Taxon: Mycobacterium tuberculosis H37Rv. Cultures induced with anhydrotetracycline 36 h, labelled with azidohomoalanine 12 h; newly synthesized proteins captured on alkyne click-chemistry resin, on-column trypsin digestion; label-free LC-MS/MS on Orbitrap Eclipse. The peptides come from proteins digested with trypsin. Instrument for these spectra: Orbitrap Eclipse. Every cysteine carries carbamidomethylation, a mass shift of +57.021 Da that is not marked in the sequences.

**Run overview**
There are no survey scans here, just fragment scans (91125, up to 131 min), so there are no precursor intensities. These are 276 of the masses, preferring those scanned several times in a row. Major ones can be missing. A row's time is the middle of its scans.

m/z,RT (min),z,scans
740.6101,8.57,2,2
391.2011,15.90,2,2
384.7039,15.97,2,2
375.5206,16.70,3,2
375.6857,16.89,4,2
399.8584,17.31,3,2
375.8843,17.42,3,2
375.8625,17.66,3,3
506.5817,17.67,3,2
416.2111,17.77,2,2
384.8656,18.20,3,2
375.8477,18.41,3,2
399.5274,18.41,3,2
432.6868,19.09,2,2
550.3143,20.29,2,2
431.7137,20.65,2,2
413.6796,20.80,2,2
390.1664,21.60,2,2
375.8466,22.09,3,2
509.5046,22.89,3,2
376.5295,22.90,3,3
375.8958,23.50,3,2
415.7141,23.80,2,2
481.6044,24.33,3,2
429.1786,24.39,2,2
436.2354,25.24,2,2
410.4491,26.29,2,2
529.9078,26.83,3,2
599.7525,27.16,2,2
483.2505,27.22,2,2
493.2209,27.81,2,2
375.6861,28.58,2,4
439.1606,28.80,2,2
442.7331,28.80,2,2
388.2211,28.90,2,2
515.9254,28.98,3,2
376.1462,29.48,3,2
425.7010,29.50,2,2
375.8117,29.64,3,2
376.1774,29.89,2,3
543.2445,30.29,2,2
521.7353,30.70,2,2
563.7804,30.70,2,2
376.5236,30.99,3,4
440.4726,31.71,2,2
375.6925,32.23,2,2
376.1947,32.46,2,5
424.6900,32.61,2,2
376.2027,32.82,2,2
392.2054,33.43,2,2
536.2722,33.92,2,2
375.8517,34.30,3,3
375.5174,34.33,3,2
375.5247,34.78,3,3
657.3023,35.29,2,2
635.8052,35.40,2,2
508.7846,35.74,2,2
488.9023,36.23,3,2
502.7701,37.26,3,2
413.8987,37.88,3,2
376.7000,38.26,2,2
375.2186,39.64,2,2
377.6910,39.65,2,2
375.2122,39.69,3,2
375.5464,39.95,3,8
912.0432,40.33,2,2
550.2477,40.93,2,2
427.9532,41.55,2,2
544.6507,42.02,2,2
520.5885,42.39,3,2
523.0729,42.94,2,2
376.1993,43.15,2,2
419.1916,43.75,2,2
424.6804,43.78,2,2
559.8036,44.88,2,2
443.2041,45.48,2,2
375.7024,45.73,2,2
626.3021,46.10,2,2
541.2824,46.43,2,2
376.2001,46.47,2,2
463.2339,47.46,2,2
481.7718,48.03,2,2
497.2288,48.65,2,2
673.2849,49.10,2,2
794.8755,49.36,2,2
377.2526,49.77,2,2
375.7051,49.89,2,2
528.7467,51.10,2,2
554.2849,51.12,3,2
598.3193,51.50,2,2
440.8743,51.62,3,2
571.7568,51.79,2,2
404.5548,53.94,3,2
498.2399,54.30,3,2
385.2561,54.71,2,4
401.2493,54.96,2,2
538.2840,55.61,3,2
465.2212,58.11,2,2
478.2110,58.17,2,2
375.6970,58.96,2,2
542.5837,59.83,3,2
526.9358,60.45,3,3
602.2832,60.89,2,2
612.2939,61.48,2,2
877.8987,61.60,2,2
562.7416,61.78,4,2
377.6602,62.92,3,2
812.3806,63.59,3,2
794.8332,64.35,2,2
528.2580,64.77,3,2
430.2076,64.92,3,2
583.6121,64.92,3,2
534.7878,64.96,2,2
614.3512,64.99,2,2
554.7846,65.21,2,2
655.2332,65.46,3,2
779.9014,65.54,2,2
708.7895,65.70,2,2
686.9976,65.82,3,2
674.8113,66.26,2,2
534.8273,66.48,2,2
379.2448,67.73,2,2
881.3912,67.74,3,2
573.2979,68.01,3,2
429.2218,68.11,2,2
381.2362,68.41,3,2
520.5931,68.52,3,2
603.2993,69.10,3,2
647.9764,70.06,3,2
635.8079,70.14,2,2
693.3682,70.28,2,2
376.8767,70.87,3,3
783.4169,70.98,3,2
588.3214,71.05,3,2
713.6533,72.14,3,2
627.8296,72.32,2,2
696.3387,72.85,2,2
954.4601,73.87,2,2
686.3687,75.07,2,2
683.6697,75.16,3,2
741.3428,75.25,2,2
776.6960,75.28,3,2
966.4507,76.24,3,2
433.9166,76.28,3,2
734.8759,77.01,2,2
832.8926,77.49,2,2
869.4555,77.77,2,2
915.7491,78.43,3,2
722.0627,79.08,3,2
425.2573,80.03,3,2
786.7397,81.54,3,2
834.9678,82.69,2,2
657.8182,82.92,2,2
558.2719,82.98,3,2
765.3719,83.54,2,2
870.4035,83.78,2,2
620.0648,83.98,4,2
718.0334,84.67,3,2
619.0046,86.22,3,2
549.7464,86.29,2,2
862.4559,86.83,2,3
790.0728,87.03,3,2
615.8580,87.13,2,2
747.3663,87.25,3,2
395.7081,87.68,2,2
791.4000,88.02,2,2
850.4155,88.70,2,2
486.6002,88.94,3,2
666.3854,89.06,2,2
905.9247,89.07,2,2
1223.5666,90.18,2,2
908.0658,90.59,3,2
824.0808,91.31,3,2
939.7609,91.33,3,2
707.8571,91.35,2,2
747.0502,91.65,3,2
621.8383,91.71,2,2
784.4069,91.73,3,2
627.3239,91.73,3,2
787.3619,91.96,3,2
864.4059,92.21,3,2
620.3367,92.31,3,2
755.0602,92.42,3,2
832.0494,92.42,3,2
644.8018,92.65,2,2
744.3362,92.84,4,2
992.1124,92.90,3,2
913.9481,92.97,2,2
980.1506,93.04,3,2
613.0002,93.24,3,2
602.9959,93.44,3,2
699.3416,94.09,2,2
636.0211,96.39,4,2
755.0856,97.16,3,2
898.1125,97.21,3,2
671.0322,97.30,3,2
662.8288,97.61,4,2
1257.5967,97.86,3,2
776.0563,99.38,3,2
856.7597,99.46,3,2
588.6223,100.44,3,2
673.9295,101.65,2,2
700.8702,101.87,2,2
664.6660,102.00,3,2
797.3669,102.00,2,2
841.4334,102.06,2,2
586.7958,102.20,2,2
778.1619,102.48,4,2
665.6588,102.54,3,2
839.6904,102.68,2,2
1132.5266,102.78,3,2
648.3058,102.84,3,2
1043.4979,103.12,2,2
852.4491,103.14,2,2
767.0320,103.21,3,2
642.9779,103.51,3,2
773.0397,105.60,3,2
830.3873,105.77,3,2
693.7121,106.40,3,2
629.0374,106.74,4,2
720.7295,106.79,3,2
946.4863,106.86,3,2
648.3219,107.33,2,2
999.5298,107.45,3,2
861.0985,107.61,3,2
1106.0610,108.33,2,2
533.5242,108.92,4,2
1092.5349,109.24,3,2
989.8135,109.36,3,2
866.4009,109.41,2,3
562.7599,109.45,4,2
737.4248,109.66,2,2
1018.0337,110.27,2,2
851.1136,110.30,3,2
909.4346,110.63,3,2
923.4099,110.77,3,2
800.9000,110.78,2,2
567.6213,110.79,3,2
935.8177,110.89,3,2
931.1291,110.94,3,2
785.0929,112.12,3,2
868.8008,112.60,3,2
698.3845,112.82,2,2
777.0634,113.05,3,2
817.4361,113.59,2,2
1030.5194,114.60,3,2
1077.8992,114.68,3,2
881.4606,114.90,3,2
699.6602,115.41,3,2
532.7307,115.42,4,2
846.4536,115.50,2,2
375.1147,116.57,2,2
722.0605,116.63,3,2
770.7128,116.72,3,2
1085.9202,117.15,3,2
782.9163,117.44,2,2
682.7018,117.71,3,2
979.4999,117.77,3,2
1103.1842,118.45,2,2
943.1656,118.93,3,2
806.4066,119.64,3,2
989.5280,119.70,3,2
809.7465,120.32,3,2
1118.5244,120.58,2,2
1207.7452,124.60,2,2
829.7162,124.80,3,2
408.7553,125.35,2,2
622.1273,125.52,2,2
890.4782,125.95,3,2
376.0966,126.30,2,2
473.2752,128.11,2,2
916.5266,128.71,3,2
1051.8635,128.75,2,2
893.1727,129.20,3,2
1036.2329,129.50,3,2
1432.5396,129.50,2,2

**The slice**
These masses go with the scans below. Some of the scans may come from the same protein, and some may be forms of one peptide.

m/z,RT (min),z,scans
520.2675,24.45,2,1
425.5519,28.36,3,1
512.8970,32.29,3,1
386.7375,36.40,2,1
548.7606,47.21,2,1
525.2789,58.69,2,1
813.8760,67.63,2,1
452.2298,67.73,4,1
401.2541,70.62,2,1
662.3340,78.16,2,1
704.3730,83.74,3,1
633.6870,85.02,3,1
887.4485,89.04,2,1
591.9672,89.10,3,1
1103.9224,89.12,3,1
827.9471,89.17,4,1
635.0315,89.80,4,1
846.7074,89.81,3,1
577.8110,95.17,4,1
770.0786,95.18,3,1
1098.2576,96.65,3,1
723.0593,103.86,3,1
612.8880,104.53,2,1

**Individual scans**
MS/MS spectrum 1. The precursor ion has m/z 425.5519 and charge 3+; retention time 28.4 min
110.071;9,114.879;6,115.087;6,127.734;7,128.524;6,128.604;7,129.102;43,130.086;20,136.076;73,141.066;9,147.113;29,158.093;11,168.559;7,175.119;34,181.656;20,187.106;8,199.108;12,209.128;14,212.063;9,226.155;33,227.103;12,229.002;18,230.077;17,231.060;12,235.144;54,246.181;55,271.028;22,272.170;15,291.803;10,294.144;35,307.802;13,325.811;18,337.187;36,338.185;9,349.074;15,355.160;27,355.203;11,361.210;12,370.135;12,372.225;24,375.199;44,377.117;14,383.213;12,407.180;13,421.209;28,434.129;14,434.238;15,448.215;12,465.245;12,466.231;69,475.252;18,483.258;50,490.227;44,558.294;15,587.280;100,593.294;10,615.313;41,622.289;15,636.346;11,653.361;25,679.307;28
Hits: {"KPEQLGM[+15.9949]NDVK": "99%"}
From: Chaperone MoxR1 (moxR1, Q79FN7)
Annotated peaks:
m/z 147.113: y1
m/z 246.181: y2
m/z 361.210: y3
m/z 475.252: y4
m/z 622.289: y5
m/z 679.307: y6
m/z 226.155: b2
m/z 355.203: b3
m/z 483.258: b4
m/z 653.361: b6
m/z 129.102: y1-H2O
m/z 130.086: y1-NH3
m/z 615.313: y6-CH4SO
m/z 209.128: b2-NH3
m/z 337.187: b3-H2O
m/z 465.245: b4-H2O
m/z 466.231: b4-NH3
m/z 636.346: b6-NH3
m/z 355.160: internal PEQ

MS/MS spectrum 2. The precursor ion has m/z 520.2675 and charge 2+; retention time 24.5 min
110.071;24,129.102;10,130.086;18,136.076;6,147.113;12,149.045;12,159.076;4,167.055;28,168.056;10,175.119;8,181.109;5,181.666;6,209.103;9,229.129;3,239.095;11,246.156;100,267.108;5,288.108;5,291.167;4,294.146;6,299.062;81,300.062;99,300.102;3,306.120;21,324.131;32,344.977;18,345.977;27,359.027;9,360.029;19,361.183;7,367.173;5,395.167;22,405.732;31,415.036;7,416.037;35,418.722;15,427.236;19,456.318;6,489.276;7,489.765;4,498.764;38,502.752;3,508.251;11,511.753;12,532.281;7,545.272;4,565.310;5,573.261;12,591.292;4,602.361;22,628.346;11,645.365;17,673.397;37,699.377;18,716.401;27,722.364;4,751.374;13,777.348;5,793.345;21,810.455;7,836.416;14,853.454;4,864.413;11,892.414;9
Hits: {"GEHALK[+43.0058]DAR": "90%"}
From: Keratin, type II cytoskeletal 2 epidermal (KRT2, P35908, Homo sapiens) (or a close relative), a common contaminant
Annotated peaks:
m/z 175.119: y1
m/z 246.156: y2
m/z 361.183: y3
m/z 532.281: y4
m/z 645.365: y5
m/z 716.401: y6
m/z 427.236: y7++
m/z 324.131: b3
m/z 395.167: b4
m/z 508.251: b5
m/z 229.129: y2-NH3
m/z 628.346: y5-NH3
m/z 699.377: y6-NH3
m/z 418.722: y7-NH3++
m/z 306.120: b3-H2O
m/z 777.348: b7-NH3
m/z 159.076: a2
m/z 367.173: a4
m/z 511.753: precursor-NH3++
m/z 110.071: imm. H

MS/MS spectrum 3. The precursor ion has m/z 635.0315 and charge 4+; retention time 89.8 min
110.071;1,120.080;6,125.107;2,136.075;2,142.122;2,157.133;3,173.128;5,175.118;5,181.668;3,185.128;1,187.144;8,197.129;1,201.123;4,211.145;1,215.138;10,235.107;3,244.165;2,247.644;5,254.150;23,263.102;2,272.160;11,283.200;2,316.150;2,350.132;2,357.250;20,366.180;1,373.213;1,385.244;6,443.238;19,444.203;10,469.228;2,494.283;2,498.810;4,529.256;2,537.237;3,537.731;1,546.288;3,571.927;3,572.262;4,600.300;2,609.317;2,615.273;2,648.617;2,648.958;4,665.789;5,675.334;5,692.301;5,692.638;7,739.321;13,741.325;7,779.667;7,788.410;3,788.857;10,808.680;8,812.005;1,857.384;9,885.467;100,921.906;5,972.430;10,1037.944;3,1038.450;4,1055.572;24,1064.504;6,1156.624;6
Hits: {"LSDFMTEHVFGAEADYDDYRR": "99%"}
From: Probable acyl-CoA dehydrogenase FadE2 (fadE2, P96831)
Annotated peaks:
m/z 175.118: y1
m/z 494.283: y3
m/z 247.644: y3++
m/z 609.317: y4
m/z 444.203: y6++
m/z 537.237: y8++
m/z 665.789: y11++
m/z 739.321: y12++
m/z 788.857: y13++
m/z 857.384: y14++
m/z 571.927: y14+++
m/z 921.906: y15++
m/z 972.430: y16++
m/z 648.617: y16+++
m/z 1037.944: y17++
m/z 692.301: y17+++
m/z 741.325: y18+++
m/z 779.667: y19+++
m/z 808.680: y20+++
m/z 201.123: b2
m/z 316.150: b3
m/z 173.128: a2
m/z 350.132: internal SDF
m/z 366.180: internal EHV
m/z 110.071: imm. H
m/z 120.080: imm. F
m/z 136.075: imm. Y
m/z 572.262: y14+++ iso1
m/z 692.638: y17+++ iso1
m/z 1038.450: y17++ iso1
Probably mixed in: ITGLPLEEIER, charge 2, m/z 635.36; its peaks: b2 215.138, b3 272.160, b4 385.244, y4 546.288, y5 675.334, y6 788.410, y7 885.467, y9 1055.572, y10 1156.624

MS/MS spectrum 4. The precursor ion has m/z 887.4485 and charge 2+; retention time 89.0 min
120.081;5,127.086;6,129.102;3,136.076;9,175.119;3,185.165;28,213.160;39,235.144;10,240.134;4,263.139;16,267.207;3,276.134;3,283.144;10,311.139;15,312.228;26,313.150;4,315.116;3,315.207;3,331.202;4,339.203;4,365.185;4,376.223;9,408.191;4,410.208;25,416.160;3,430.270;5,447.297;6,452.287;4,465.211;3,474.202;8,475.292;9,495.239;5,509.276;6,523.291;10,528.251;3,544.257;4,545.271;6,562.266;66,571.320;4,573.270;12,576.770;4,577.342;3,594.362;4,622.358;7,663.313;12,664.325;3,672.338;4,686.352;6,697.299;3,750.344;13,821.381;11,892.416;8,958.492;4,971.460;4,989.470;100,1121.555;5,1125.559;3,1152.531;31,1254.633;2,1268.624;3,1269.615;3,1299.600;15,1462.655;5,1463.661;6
Hits: {"VIVYFYPAASTPGCTK": "99%"}
From: Putative peroxiredoxin Rv2521 (bcp, P9WIE1)
Annotated peaks:
m/z 408.191: y3
m/z 465.211: y4
m/z 562.266: y5
m/z 663.313: y6
m/z 750.344: y7
m/z 821.381: y8
m/z 892.416: y9
m/z 989.470: y10
m/z 495.239: y10++
m/z 1152.531: y11
m/z 576.770: y11++
m/z 1299.600: y12
m/z 1462.655: y13
m/z 213.160: b2
m/z 312.228: b3
m/z 475.292: b4
m/z 622.358: b5
m/z 129.102: y1-H2O
m/z 544.257: y5-H2O
m/z 971.460: y10-H2O
m/z 185.165: a2
m/z 447.297: a4
m/z 594.362: a5
m/z 235.144: internal VY-CO
m/z 240.134: internal PAA
m/z 263.139: internal VY
m/z 283.144: internal YF-CO
m/z 311.139: internal YF
m/z 376.223: internal IVY
m/z 410.208: internal VYF
m/z 416.160: internal TPGC
m/z 474.202: internal YFY
m/z 523.291: internal IVYF
m/z 573.270: internal VYFY
m/z 120.081: imm. F
m/z 136.076: imm. Y
m/z 1463.661: y13 iso1

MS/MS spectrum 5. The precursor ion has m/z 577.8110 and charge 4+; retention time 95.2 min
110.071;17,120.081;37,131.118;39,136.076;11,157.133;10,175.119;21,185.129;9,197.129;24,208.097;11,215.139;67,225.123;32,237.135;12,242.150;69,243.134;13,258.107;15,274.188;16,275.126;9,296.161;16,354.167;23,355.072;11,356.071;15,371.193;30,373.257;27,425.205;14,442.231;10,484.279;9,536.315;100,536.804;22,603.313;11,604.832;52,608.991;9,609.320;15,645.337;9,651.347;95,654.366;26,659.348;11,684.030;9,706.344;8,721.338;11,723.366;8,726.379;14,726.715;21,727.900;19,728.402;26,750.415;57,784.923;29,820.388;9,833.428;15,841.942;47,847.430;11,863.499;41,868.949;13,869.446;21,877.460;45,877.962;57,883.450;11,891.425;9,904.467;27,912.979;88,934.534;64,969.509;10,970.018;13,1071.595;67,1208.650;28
Hits: {"LQEIAANNFVHHALVDYVVR": "99%"}
From: Chaperone MoxR1 (moxR1, Q79FN7)
Annotated peaks:
m/z 175.119: y1
m/z 274.188: y2
m/z 373.257: y3
m/z 536.315: y4
m/z 651.347: y5
m/z 750.415: y6
m/z 863.499: y7
m/z 934.534: y8
m/z 1071.595: y9
m/z 1208.650: y10
m/z 604.832: y10++
m/z 654.366: y11++
m/z 727.900: y12++
m/z 784.923: y13++
m/z 841.942: y14++
m/z 877.460: y15++
m/z 912.979: y16++
m/z 608.991: y16+++
m/z 242.150: b2
m/z 371.193: b3
m/z 484.279: b4
m/z 723.366: b13++
m/z 833.428: y14-NH3++
m/z 868.949: y15-NH3++
m/z 904.467: y16-NH3++
m/z 225.123: b2-NH3
m/z 354.167: b3-NH3
m/z 609.320: b6-NH3
m/z 157.133: internal IA-CO
m/z 185.129: internal IA
m/z 215.139: internal EI-CO
m/z 237.135: internal VH
m/z 243.134: internal EI
m/z 258.107: internal QE
m/z 275.126: internal HH
m/z 442.231: internal QEIA
m/z 110.071: imm. H
m/z 120.081: imm. F
m/z 136.076: imm. Y
m/z 728.402: y12++ iso1
m/z 869.446: y15-NH3++ iso1
m/z 877.962: y15++ iso1

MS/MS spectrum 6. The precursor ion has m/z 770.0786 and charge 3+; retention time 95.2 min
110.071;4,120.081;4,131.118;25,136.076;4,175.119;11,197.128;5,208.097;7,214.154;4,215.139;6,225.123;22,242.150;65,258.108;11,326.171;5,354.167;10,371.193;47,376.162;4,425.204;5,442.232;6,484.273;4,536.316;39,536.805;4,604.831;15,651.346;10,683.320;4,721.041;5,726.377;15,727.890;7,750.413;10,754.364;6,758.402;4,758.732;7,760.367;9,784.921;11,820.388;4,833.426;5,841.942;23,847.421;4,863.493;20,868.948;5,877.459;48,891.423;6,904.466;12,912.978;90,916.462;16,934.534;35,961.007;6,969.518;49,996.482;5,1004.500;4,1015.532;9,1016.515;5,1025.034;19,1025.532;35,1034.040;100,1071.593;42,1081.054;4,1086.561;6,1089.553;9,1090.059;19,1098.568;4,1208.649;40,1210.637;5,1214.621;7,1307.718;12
Same neutral mass as scan 5, at another charge and at about the same time. Shared peaks include that scan's y9, y10, y10++, y12++, y13++, y14++, y15++ and y16++.
Hits: {"LQEIAANNFVHHALVDYVVR": "99%"}
From: Chaperone MoxR1 (moxR1, Q79FN7)
Annotated peaks:
m/z 175.119: y1
m/z 536.316: y4
m/z 651.346: y5
m/z 750.413: y6
m/z 863.493: y7
m/z 934.534: y8
m/z 1071.593: y9
m/z 1208.649: y10
m/z 604.831: y10++
m/z 1307.718: y11
m/z 727.890: y12++
m/z 784.921: y13++
m/z 841.942: y14++
m/z 877.459: y15++
m/z 912.978: y16++
m/z 969.518: y17++
m/z 1034.040: y18++
m/z 242.150: b2
m/z 371.193: b3
m/z 484.273: b4
m/z 833.426: y14-NH3++
m/z 868.948: y15-NH3++
m/z 904.466: y16-NH3++
m/z 961.007: y17-NH3++
m/z 1025.034: y18-H2O++
m/z 1025.532: y18-NH3++
m/z 1089.553: y19-NH3++
m/z 225.123: b2-NH3
m/z 354.167: b3-NH3
m/z 214.154: a2
m/z 258.108: internal QE
m/z 376.162: internal NNF
m/z 442.232: internal QEIA
m/z 110.071: imm. H
m/z 120.081: imm. F
m/z 136.076: imm. Y
m/z 1090.059: y19-NH3++ iso1

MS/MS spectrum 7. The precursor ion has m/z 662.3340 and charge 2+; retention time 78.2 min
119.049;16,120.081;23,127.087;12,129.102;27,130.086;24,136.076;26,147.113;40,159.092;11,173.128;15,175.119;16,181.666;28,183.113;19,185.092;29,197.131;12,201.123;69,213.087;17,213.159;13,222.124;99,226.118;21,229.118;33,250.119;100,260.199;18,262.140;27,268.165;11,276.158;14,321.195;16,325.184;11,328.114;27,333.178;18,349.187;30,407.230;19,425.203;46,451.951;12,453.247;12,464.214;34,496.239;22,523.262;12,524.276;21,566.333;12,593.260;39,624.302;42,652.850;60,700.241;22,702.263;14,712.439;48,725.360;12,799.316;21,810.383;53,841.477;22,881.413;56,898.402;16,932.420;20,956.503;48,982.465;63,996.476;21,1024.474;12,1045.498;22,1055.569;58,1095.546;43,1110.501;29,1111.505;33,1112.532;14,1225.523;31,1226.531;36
Hits: {"EVLTAWGAYGEK": "99%"}
From: Putative peroxiredoxin Rv2521 (bcp, P9WIE1)
Annotated peaks:
m/z 147.113: y1
m/z 276.158: y2
m/z 333.178: y3
m/z 496.239: y4
m/z 624.302: y6
m/z 810.383: y7
m/z 881.413: y8
m/z 982.465: y9
m/z 1095.546: y10
m/z 229.118: b2
m/z 129.102: y1-H2O
m/z 130.086: y1-NH3
m/z 201.123: a2
m/z 136.076: imm. Y
m/z 159.092: imm. W

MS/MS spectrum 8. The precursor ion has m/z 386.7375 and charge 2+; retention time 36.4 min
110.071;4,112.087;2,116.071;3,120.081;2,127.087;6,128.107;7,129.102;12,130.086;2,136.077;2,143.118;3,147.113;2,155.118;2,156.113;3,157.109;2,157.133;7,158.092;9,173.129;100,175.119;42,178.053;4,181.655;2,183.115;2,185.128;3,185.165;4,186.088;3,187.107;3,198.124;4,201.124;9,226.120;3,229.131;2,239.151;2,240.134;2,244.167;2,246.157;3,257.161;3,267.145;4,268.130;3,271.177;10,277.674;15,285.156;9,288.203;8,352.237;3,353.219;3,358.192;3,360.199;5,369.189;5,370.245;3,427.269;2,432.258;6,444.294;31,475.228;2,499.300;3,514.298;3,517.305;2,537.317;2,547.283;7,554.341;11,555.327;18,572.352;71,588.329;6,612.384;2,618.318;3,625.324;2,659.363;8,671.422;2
Hits: {"TVQGVIR": "85%"}
From: Putative peroxiredoxin Rv2521 (bcp, P9WIE1)
Annotated peaks:
m/z 175.119: y1
m/z 288.203: y2
m/z 444.294: y4
m/z 572.352: y5
m/z 671.422: y6
m/z 201.124: b2
m/z 157.109: y1-H2O
m/z 158.092: y1-NH3
m/z 271.177: y2-NH3
m/z 370.245: y3-NH3
m/z 427.269: y4-NH3
m/z 555.327: y5-NH3
m/z 183.115: b2-H2O
m/z 173.129: a2
m/z 186.088: internal QG
m/z 285.156: internal VQG
m/z 112.087: imm. R-NH3

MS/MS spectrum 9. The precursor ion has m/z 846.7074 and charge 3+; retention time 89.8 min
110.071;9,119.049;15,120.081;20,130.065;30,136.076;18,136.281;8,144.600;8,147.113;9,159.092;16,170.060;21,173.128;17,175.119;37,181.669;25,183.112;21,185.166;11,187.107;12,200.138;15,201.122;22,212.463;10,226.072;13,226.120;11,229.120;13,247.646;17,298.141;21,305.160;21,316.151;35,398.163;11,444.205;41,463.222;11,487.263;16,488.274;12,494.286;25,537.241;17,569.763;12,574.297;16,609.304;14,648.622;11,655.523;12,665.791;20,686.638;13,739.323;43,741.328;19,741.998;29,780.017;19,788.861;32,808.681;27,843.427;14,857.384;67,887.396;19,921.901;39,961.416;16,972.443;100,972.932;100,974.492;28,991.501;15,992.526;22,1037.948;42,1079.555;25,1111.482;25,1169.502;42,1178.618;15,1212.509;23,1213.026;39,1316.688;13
Hits: {"LSDFMTEHVFGAEADYDDYRR picked at isotope +1": "99%"}
From: Probable acyl-CoA dehydrogenase FadE2 (fadE2, P96831)
Annotated peaks:
m/z 175.119: y1
m/z 494.286: y3
m/z 247.646: y3++
m/z 609.304: y4
m/z 305.160: y4++
m/z 887.396: y6
m/z 444.205: y6++
m/z 537.241: y8++
m/z 665.791: y11++
m/z 739.323: y12++
m/z 788.861: y13++
m/z 857.384: y14++
m/z 921.901: y15++
m/z 972.443: y16++
m/z 1037.948: y17++
m/z 1111.482: y18++
m/z 741.328: y18+++
m/z 1212.509: y20++
m/z 808.681: y20+++
m/z 201.122: b2
m/z 316.151: b3
m/z 463.222: b4
m/z 961.416: b8
m/z 183.112: b2-H2O
m/z 298.141: b3-H2O
m/z 173.128: a2
m/z 110.071: imm. H
m/z 120.081: imm. F
m/z 136.076: imm. Y

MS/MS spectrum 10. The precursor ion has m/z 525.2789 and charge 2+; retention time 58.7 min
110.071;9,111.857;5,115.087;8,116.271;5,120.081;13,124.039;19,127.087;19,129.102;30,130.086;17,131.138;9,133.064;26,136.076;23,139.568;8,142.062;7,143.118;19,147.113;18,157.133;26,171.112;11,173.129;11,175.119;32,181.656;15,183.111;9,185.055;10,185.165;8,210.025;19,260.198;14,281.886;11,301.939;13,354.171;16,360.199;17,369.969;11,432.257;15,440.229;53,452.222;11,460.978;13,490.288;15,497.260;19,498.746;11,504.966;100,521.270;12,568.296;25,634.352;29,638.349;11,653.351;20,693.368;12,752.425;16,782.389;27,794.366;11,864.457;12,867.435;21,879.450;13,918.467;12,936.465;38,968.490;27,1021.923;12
Hits: {"IGPEYTELK": "99%"}
From: Lipoyl synthase (lipA, P9WK91)
Annotated peaks:
m/z 147.113: y1
m/z 260.198: y2
m/z 490.288: y4
m/z 653.351: y5
m/z 782.389: y6
m/z 879.450: y7
m/z 440.229: y7++
m/z 936.465: y8
m/z 171.112: b2
m/z 129.102: y1-H2O
m/z 130.086: y1-NH3
m/z 918.467: y8-H2O
m/z 143.118: a2
m/z 136.076: imm. Y

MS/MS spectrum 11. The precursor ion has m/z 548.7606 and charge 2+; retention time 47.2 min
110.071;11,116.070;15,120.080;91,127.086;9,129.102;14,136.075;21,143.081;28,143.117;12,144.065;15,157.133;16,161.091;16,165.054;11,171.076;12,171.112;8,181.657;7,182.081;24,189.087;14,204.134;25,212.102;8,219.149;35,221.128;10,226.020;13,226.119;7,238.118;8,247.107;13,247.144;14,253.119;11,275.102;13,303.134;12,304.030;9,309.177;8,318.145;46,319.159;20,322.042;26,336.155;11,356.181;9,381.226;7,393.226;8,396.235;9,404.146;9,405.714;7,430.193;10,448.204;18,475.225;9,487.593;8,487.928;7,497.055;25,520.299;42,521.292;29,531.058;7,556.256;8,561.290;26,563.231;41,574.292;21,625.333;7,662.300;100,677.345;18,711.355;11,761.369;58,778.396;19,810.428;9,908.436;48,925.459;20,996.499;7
Hits: {"STFVVDEDGK": "99%"}
From: Putative peroxiredoxin Rv2521 (bcp, P9WIE1)
Annotated peaks:
m/z 204.134: y2
m/z 319.159: y3
m/z 448.204: y4
m/z 563.231: y5
m/z 662.300: y6
m/z 761.369: y7
m/z 908.436: y8
m/z 189.087: b2
m/z 336.155: b3
m/z 129.102: y1-H2O
m/z 430.193: y4-H2O
m/z 171.076: b2-H2O
m/z 318.145: b3-H2O
m/z 161.091: a2
m/z 219.149: internal FV-CO
m/z 247.144: internal FV
m/z 120.080: imm. F

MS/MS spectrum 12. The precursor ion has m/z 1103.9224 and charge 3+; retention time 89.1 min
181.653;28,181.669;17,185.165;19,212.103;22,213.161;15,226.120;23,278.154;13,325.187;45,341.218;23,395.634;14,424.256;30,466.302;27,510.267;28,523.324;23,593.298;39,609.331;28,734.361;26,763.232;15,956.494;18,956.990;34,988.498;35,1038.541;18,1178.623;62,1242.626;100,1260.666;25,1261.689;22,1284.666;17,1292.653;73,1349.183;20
Hits: {"VLQTVALPQVNAVPQQGHSVPPVM[+15.9949]QAAAAASGR picked at isotope +1": "60%"}
From: Chaperone MoxR1 (moxR1, Q79FN7), if the peptide is right
Annotated peaks:
m/z 1242.626: y13
m/z 988.498: y20++
m/z 1292.653: y26++
m/z 1349.183: y27++
m/z 213.161: b2
m/z 341.218: b3
m/z 1178.623: y13-CH4SO
m/z 956.494: y20-CH4SO++
m/z 424.256: b4-H2O
m/z 523.324: b5-H2O
m/z 185.165: a2
m/z 325.187: internal PQV
m/z 510.267: internal PQVNA
m/z 609.331: internal PQVNAV
m/z 956.990: y20-CH4SO++ iso1

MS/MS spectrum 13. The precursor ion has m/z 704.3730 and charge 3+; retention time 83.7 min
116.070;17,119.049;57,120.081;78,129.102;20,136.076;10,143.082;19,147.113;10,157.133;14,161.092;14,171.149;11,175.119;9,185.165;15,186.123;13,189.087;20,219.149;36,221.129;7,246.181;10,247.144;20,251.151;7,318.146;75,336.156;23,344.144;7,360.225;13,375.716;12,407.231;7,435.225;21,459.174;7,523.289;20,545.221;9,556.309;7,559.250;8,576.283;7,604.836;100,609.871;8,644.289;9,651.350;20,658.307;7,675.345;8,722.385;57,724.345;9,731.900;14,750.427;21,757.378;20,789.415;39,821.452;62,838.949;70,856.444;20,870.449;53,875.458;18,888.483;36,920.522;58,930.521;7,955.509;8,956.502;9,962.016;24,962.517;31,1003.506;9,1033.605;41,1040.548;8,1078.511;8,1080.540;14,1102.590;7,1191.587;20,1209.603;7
Hits: {"STFVVDEDGKIVVAQYNVK": "99%"}
From: Putative peroxiredoxin Rv2521 (bcp, P9WIE1)
Annotated peaks:
m/z 147.113: y1
m/z 246.181: y2
m/z 360.225: y3
m/z 523.289: y4
m/z 651.350: y5
m/z 722.385: y6
m/z 821.452: y7
m/z 920.522: y8
m/z 1033.605: y9
m/z 609.871: y11++
m/z 731.900: y13++
m/z 789.415: y14++
m/z 838.949: y15++
m/z 888.483: y16++
m/z 962.016: y17++
m/z 189.087: b2
m/z 336.156: b3
m/z 435.225: b4
m/z 1078.511: b10
m/z 1191.587: b11
m/z 129.102: y1-H2O
m/z 318.146: b3-H2O
m/z 161.092: a2
m/z 407.231: a4
m/z 186.123: internal GK
m/z 219.149: internal FV-CO
m/z 247.144: internal FV
m/z 344.144: internal VDE
m/z 459.174: internal VDED
m/z 120.081: imm. F
m/z 136.076: imm. Y
m/z 962.517: y17++ iso1

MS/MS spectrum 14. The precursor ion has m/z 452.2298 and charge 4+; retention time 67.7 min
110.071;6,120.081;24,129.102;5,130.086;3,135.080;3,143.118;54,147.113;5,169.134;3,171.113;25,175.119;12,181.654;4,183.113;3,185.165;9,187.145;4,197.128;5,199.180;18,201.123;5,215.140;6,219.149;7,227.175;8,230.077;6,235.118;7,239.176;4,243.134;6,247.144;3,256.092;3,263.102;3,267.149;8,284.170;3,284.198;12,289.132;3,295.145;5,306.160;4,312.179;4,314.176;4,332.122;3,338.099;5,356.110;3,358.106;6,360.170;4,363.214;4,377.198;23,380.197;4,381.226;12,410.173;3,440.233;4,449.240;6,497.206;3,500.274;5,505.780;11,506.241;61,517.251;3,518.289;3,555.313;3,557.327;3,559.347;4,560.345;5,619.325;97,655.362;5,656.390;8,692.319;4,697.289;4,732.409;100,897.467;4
Hits: {"FFDSAEVIELHHPHK": "99%"}
From: 4-hydroxy-tetrahydrodipicolinate reductase (dapB, P9WP23)
Annotated peaks:
m/z 147.113: y1
m/z 284.170: y2
m/z 381.226: y3
m/z 518.289: y4
m/z 897.467: y7
m/z 449.240: y7++
m/z 505.780: y8++
m/z 555.313: y9++
m/z 655.362: y11++
m/z 295.145: b2
m/z 410.173: b3
m/z 497.206: b4
m/z 697.289: b6
m/z 129.102: y1-H2O
m/z 130.086: y1-NH3
m/z 363.214: y3-H2O
m/z 500.274: y4-H2O
m/z 440.233: y7-H2O++
m/z 267.149: a2
m/z 110.071: imm. H
m/z 120.081: imm. F
Probably mixed in: AVILEAMR, charge 2, m/z 451.76; its peaks: b2 171.113, y1 175.119, b3 284.198, y2 306.160, y3 377.198, y4 506.241, y5 619.325, y6 732.409

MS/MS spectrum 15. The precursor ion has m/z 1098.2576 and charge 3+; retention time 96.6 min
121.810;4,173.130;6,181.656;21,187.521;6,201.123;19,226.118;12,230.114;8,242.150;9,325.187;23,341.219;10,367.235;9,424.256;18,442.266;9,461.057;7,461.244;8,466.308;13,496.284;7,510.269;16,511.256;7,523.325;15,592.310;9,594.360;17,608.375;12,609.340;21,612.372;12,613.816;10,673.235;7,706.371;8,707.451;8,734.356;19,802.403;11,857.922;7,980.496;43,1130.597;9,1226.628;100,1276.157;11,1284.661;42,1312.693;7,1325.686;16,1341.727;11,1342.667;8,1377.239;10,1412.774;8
Hits: {"VLQTVALPQVNAVPQQGHSVPPVMQAAAAASGR": "90%"}
From: Chaperone MoxR1 (moxR1, Q79FN7)
Annotated peaks:
m/z 461.244: y5
m/z 802.403: y9
m/z 1226.628: y13
m/z 613.816: y13++
m/z 1325.686: y14
m/z 980.496: y20++
m/z 1284.661: y26++
m/z 341.219: b3
m/z 442.266: b4
m/z 612.372: b6
m/z 1276.157: y26-NH3++
m/z 424.256: b4-H2O
m/z 523.325: b5-H2O
m/z 594.360: b6-H2O
m/z 707.451: b7-H2O
m/z 173.130: internal TV-CO
m/z 201.123: internal TV
m/z 226.118: internal PQ
m/z 230.114: internal QT
m/z 242.150: internal LQ
m/z 325.187: internal PQV
m/z 510.269: internal PQVNA

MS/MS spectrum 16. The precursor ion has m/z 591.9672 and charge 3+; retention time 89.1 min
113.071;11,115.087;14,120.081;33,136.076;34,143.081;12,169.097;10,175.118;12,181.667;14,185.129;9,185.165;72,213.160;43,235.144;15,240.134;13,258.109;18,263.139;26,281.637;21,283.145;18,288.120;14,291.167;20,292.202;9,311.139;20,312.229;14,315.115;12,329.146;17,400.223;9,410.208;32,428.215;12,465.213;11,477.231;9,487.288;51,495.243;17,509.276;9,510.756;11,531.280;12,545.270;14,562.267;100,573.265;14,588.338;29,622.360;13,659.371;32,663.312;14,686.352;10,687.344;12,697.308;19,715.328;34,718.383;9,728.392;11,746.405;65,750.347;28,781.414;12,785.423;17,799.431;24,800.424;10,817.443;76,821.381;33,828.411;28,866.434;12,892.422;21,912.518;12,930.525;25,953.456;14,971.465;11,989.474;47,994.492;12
Same neutral mass as scan 4, in a different charge state and at about the same time. Recurring here: scan 4's y4, y5, y6, y7, y8, y9, y10 and y10++.
Hits: {"VIVYFYPAASTPGCTK": "99%"}
From: Putative peroxiredoxin Rv2521 (bcp, P9WIE1)
Annotated peaks:
m/z 465.213: y4
m/z 562.267: y5
m/z 281.637: y5++
m/z 663.312: y6
m/z 750.347: y7
m/z 821.381: y8
m/z 892.422: y9
m/z 989.474: y10
m/z 495.243: y10++
m/z 213.160: b2
m/z 312.229: b3
m/z 622.360: b5
m/z 785.423: b6
m/z 971.465: y10-H2O
m/z 185.165: a2
m/z 240.134: internal PAA
m/z 315.115: internal PGC
m/z 410.208: internal VYF
m/z 428.215: internal PAAST
m/z 120.081: imm. F
m/z 136.076: imm. Y

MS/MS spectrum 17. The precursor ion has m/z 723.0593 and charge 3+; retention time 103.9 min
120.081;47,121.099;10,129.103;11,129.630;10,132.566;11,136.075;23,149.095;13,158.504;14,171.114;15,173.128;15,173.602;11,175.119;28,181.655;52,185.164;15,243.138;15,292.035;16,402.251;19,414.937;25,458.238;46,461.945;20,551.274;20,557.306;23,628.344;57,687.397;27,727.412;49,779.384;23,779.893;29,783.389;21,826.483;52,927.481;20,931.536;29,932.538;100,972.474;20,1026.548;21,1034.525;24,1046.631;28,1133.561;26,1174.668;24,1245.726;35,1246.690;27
Hits: {"AVDGLLDSGVVDTVVVAVPADR": "90%"}
From: 2-C-methyl-D-erythritol 4-phosphate cytidylyltransferase (ispD, P9WKG9)
Annotated peaks:
m/z 175.119: y1
m/z 458.238: y4
m/z 557.306: y5
m/z 628.344: y6
m/z 727.412: y7
m/z 826.483: y8
m/z 171.114: b2
m/z 927.481: b10
m/z 1026.548: b11

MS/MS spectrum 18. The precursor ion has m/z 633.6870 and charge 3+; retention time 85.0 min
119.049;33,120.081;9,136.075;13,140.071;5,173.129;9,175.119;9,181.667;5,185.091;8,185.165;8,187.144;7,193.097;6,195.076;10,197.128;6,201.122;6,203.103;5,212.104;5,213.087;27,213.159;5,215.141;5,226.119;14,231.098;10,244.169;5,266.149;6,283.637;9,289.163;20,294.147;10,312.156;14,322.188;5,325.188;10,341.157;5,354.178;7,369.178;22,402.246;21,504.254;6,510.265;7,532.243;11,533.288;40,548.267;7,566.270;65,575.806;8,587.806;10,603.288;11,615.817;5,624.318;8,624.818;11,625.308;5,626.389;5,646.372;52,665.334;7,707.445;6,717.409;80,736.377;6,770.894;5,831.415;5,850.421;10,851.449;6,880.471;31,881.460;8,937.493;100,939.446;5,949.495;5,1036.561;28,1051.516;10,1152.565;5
Hits: {"VLQTVALPQVNAVPQQGH": "90%"}
From: Chaperone MoxR1 (moxR1, Q79FN7)
Annotated peaks:
m/z 341.157: y3
m/z 566.270: y5
m/z 283.637: y5++
m/z 665.334: y6
m/z 736.377: y7
m/z 850.421: y8
m/z 949.495: y9
m/z 587.806: y11++
m/z 213.159: b2
m/z 707.445: b7-H2O
m/z 185.165: a2

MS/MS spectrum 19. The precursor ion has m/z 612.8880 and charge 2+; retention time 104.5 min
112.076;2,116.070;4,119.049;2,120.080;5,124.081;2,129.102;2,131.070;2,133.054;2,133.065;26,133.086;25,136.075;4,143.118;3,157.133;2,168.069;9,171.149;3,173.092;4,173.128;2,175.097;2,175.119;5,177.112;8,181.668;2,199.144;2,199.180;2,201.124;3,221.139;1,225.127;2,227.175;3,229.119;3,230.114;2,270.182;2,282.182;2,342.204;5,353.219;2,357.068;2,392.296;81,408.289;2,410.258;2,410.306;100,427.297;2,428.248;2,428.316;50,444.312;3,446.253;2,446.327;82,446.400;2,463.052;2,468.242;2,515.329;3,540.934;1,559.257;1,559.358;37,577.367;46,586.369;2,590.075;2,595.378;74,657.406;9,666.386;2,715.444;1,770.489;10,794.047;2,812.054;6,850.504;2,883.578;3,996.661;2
Hits: {"LDLLLAQAIVR": "90%"}
From: 2-C-methyl-D-erythritol 4-phosphate cytidylyltransferase (ispD, P9WKG9)
Annotated peaks:
m/z 175.119: y1
m/z 586.369: y5
m/z 657.406: y6
m/z 770.489: y7
m/z 883.578: y8
m/z 996.661: y9
m/z 229.119: b2
m/z 342.204: b3
m/z 201.124: a2
Probably mixed in: VVAIDPALAFGGP, charge 2, m/z 613.84; its peaks: y1 116.070, y2 173.092, b2 199.144, y3 230.114, b3 270.182, b7 666.386, b9 850.504

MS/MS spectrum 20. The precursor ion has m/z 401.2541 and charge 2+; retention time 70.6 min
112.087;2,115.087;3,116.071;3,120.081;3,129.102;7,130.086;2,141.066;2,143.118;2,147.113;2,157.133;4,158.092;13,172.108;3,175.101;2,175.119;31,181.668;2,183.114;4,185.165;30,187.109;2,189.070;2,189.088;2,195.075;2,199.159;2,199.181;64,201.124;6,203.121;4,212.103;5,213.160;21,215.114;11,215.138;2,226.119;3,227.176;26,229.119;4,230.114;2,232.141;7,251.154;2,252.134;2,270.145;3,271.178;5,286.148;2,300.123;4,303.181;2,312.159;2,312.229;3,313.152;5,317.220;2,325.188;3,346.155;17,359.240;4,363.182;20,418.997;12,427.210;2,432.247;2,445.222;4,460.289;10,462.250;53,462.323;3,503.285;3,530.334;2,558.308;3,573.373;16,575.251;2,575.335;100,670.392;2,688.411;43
Hits: {"ILIVMGR": "99%"}
From: Probable acyl-CoA dehydrogenase FadE2 (fadE2, P96831)
Annotated peaks:
m/z 175.119: y1
m/z 232.141: y2
m/z 363.182: y3
m/z 462.250: y4
m/z 575.335: y5
m/z 227.176: b2
m/z 158.092: y1-NH3
m/z 215.114: y2-NH3
m/z 346.155: y3-NH3
m/z 445.222: y4-NH3
m/z 558.308: y5-NH3
m/z 199.181: a2
m/z 185.165: internal IV-CO
m/z 189.070: internal MG
m/z 213.160: internal IV
m/z 112.087: imm. R-NH3

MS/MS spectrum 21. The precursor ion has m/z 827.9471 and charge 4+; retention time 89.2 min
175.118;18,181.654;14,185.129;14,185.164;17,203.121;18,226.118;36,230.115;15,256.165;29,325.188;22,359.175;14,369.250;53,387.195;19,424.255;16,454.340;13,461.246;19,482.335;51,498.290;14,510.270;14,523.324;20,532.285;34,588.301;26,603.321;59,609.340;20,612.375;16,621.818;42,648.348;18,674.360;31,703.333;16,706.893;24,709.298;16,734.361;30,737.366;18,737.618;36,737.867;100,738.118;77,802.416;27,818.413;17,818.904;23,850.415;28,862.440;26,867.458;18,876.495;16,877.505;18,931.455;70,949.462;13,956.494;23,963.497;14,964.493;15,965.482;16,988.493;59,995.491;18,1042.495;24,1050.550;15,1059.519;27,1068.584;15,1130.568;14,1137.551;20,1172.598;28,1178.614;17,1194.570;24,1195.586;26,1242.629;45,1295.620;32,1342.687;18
Compared with scan 15, this peptide measures about 16.01 Da heavier. Recurring here: that scan's b6, y5 and y9. Moved by the same mass, divided by the ion's charge: that scan's y13 to 1242.629, y13++ to 621.818, y20++ to 988.493.
Hits: {"VLQTVALPQVNAVPQQGHSVPPVM[+15.9949]QAAAAASGR": "90%"}
From: Chaperone MoxR1 (moxR1, Q79FN7)
Annotated peaks:
m/z 175.118: y1
m/z 461.246: y5
m/z 532.285: y6
m/z 603.321: y7
m/z 674.360: y8
m/z 802.416: y9
m/z 949.462: y10
m/z 1242.629: y13
m/z 621.818: y13++
m/z 988.493: y20++
m/z 1130.568: y23++
m/z 956.494: y29+++
m/z 612.375: b6
m/z 424.255: b4-H2O
m/z 523.324: b5-H2O
m/z 185.164: a2
m/z 230.115: internal AAS
m/z 325.188: internal PQV
m/z 510.270: internal PQVNA
m/z 609.340: internal PQVNAV
Probably mixed in: MVQTGSSLSDLASAMR, charge 2, m/z 827.40; its peaks: b3 359.175, y6 648.348, y8 850.415, y9 963.497, y11 1137.551, y13 1295.620

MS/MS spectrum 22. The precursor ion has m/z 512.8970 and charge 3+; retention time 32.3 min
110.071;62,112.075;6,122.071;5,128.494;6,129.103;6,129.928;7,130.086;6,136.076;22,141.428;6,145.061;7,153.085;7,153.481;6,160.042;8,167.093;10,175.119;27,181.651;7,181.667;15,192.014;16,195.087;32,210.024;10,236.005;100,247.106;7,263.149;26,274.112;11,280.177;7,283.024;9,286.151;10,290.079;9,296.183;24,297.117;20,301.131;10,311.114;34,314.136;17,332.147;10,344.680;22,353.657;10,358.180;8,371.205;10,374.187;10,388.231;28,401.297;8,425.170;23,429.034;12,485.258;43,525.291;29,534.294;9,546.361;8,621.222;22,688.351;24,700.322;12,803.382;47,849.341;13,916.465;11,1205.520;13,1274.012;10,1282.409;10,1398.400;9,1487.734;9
Hits: {"HGHCEIDYHNVR": "99%"}
From: Probable acyl-CoA dehydrogenase FadE2 (fadE2, P96831)
Annotated peaks:
m/z 175.119: y1
m/z 388.231: y3
m/z 525.291: y4
m/z 263.149: y4++
m/z 688.351: y5
m/z 344.680: y5++
m/z 803.382: y6
m/z 916.465: y7
m/z 700.322: y11++
m/z 195.087: b2
m/z 332.147: b3
m/z 621.222: b5
m/z 311.114: b5++
m/z 849.341: b7
m/z 425.170: b7++
m/z 371.205: y3-NH3
m/z 314.136: b3-H2O
m/z 167.093: a2
m/z 290.079: internal CE
m/z 301.131: internal YH
m/z 110.071: imm. H
m/z 136.076: imm. Y

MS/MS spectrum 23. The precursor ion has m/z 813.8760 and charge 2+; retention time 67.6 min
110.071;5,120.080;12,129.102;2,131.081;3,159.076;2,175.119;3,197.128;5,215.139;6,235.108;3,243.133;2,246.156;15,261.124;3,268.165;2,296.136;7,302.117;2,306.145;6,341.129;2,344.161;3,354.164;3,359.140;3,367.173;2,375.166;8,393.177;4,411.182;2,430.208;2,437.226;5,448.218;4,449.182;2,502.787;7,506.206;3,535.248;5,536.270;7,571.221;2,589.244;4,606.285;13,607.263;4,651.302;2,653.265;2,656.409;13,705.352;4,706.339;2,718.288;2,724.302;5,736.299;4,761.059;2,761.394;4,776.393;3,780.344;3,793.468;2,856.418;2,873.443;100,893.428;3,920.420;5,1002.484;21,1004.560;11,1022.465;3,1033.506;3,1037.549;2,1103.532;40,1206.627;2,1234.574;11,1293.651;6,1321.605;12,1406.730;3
Hits: {"SAFSMTEPAVASSDAR": "99%"}
From: Probable acyl-CoA dehydrogenase FadE2 (fadE2, P96831)
Annotated peaks:
m/z 175.119: y1
m/z 246.156: y2
m/z 448.218: y4
m/z 535.248: y5
m/z 606.285: y6
m/z 705.352: y7
m/z 776.393: y8
m/z 873.443: y9
m/z 437.226: y9++
m/z 1002.484: y10
m/z 1103.532: y11
m/z 1234.574: y12
m/z 1321.605: y13
m/z 159.076: b2
m/z 306.145: b3
m/z 393.177: b4
m/z 430.208: y4-H2O
m/z 856.418: y9-NH3
m/z 375.166: b4-H2O
m/z 506.206: b5-H2O
m/z 736.299: b7-H2O
m/z 131.081: a2
m/z 235.108: internal FS
m/z 268.165: internal PAV
m/z 120.080: imm. F
Probably mixed in: SAHAGNDAPVLLSSDPNHPAVITR, charge 3, m/z 813.75; its peaks: b3 296.136, b4 367.173, b7 653.265, y6 656.409, b8 724.302, y7 793.468, b10 920.420, y9 1004.560, b11 1033.506, y11 1206.627, y12 1293.651

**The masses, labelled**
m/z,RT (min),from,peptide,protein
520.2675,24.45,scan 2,GEHALK[+43.0058]DAR,"KRT2 of Homo sapiens (or a close relative), a contaminant"
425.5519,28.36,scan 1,KPEQLGM[+15.9949]NDVK,moxR1
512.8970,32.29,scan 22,HGHCEIDYHNVR,fadE2
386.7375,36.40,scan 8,TVQGVIR,bcp
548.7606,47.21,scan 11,STFVVDEDGK,bcp
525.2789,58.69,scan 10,IGPEYTELK,lipA
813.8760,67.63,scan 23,SAFSMTEPAVASSDAR,fadE2
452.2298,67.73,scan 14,FFDSAEVIELHHPHK,dapB
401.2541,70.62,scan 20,ILIVMGR,fadE2
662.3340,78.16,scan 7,EVLTAWGAYGEK,bcp
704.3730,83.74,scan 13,STFVVDEDGKIVVAQYNVK,bcp
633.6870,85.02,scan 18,VLQTVALPQVNAVPQQGH,moxR1
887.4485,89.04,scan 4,VIVYFYPAASTPGCTK,bcp
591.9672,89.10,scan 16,VIVYFYPAASTPGCTK,bcp
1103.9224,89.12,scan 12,VLQTVALPQVNAVPQQGHSVPPVM[+15.9949]QAAAAASGR picked at isotope +1 (uncertain),"moxR1, if the peptide is right"
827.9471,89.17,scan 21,VLQTVALPQVNAVPQQGHSVPPVM[+15.9949]QAAAAASGR,moxR1
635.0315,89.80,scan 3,LSDFMTEHVFGAEADYDDYRR,fadE2
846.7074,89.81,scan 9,LSDFMTEHVFGAEADYDDYRR picked at isotope +1,fadE2
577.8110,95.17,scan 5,LQEIAANNFVHHALVDYVVR,moxR1
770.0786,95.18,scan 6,LQEIAANNFVHHALVDYVVR,moxR1
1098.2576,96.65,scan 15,VLQTVALPQVNAVPQQGHSVPPVMQAAAAASGR,moxR1
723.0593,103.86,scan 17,AVDGLLDSGVVDTVVVAVPADR,ispD
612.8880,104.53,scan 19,LDLLLAQAIVR,ispD

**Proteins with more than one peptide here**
- Scans 1, 5, 6, 15, 18 and 21: 4 peptides of Chaperone MoxR1 (moxR1, Q79FN7). These scans cover residues 241-260, 267-277 and 345-377 of its 377 residues. Scan 12 may belong here too.
- Scans 3, 9, 20, 22 and 23: 4 peptides of Probable acyl-CoA dehydrogenase FadE2 (fadE2, P96831). These scans cover residues 16-36, 131-146, 178-184 and 222-233 of its 407 residues.
- Scans 4, 7, 8, 11, 13 and 16: 5 peptides of Putative peroxiredoxin Rv2521 (bcp, P9WIE1). These scans cover residues 36-51, 101-112 and 118-143 of its 157 residues.
- Scans 17 and 19: 2 peptides of 2-C-methyl-D-erythritol 4-phosphate cytidylyltransferase (ispD, P9WKG9). These scans cover residues 41-62 and 220-230 of its 231 residues.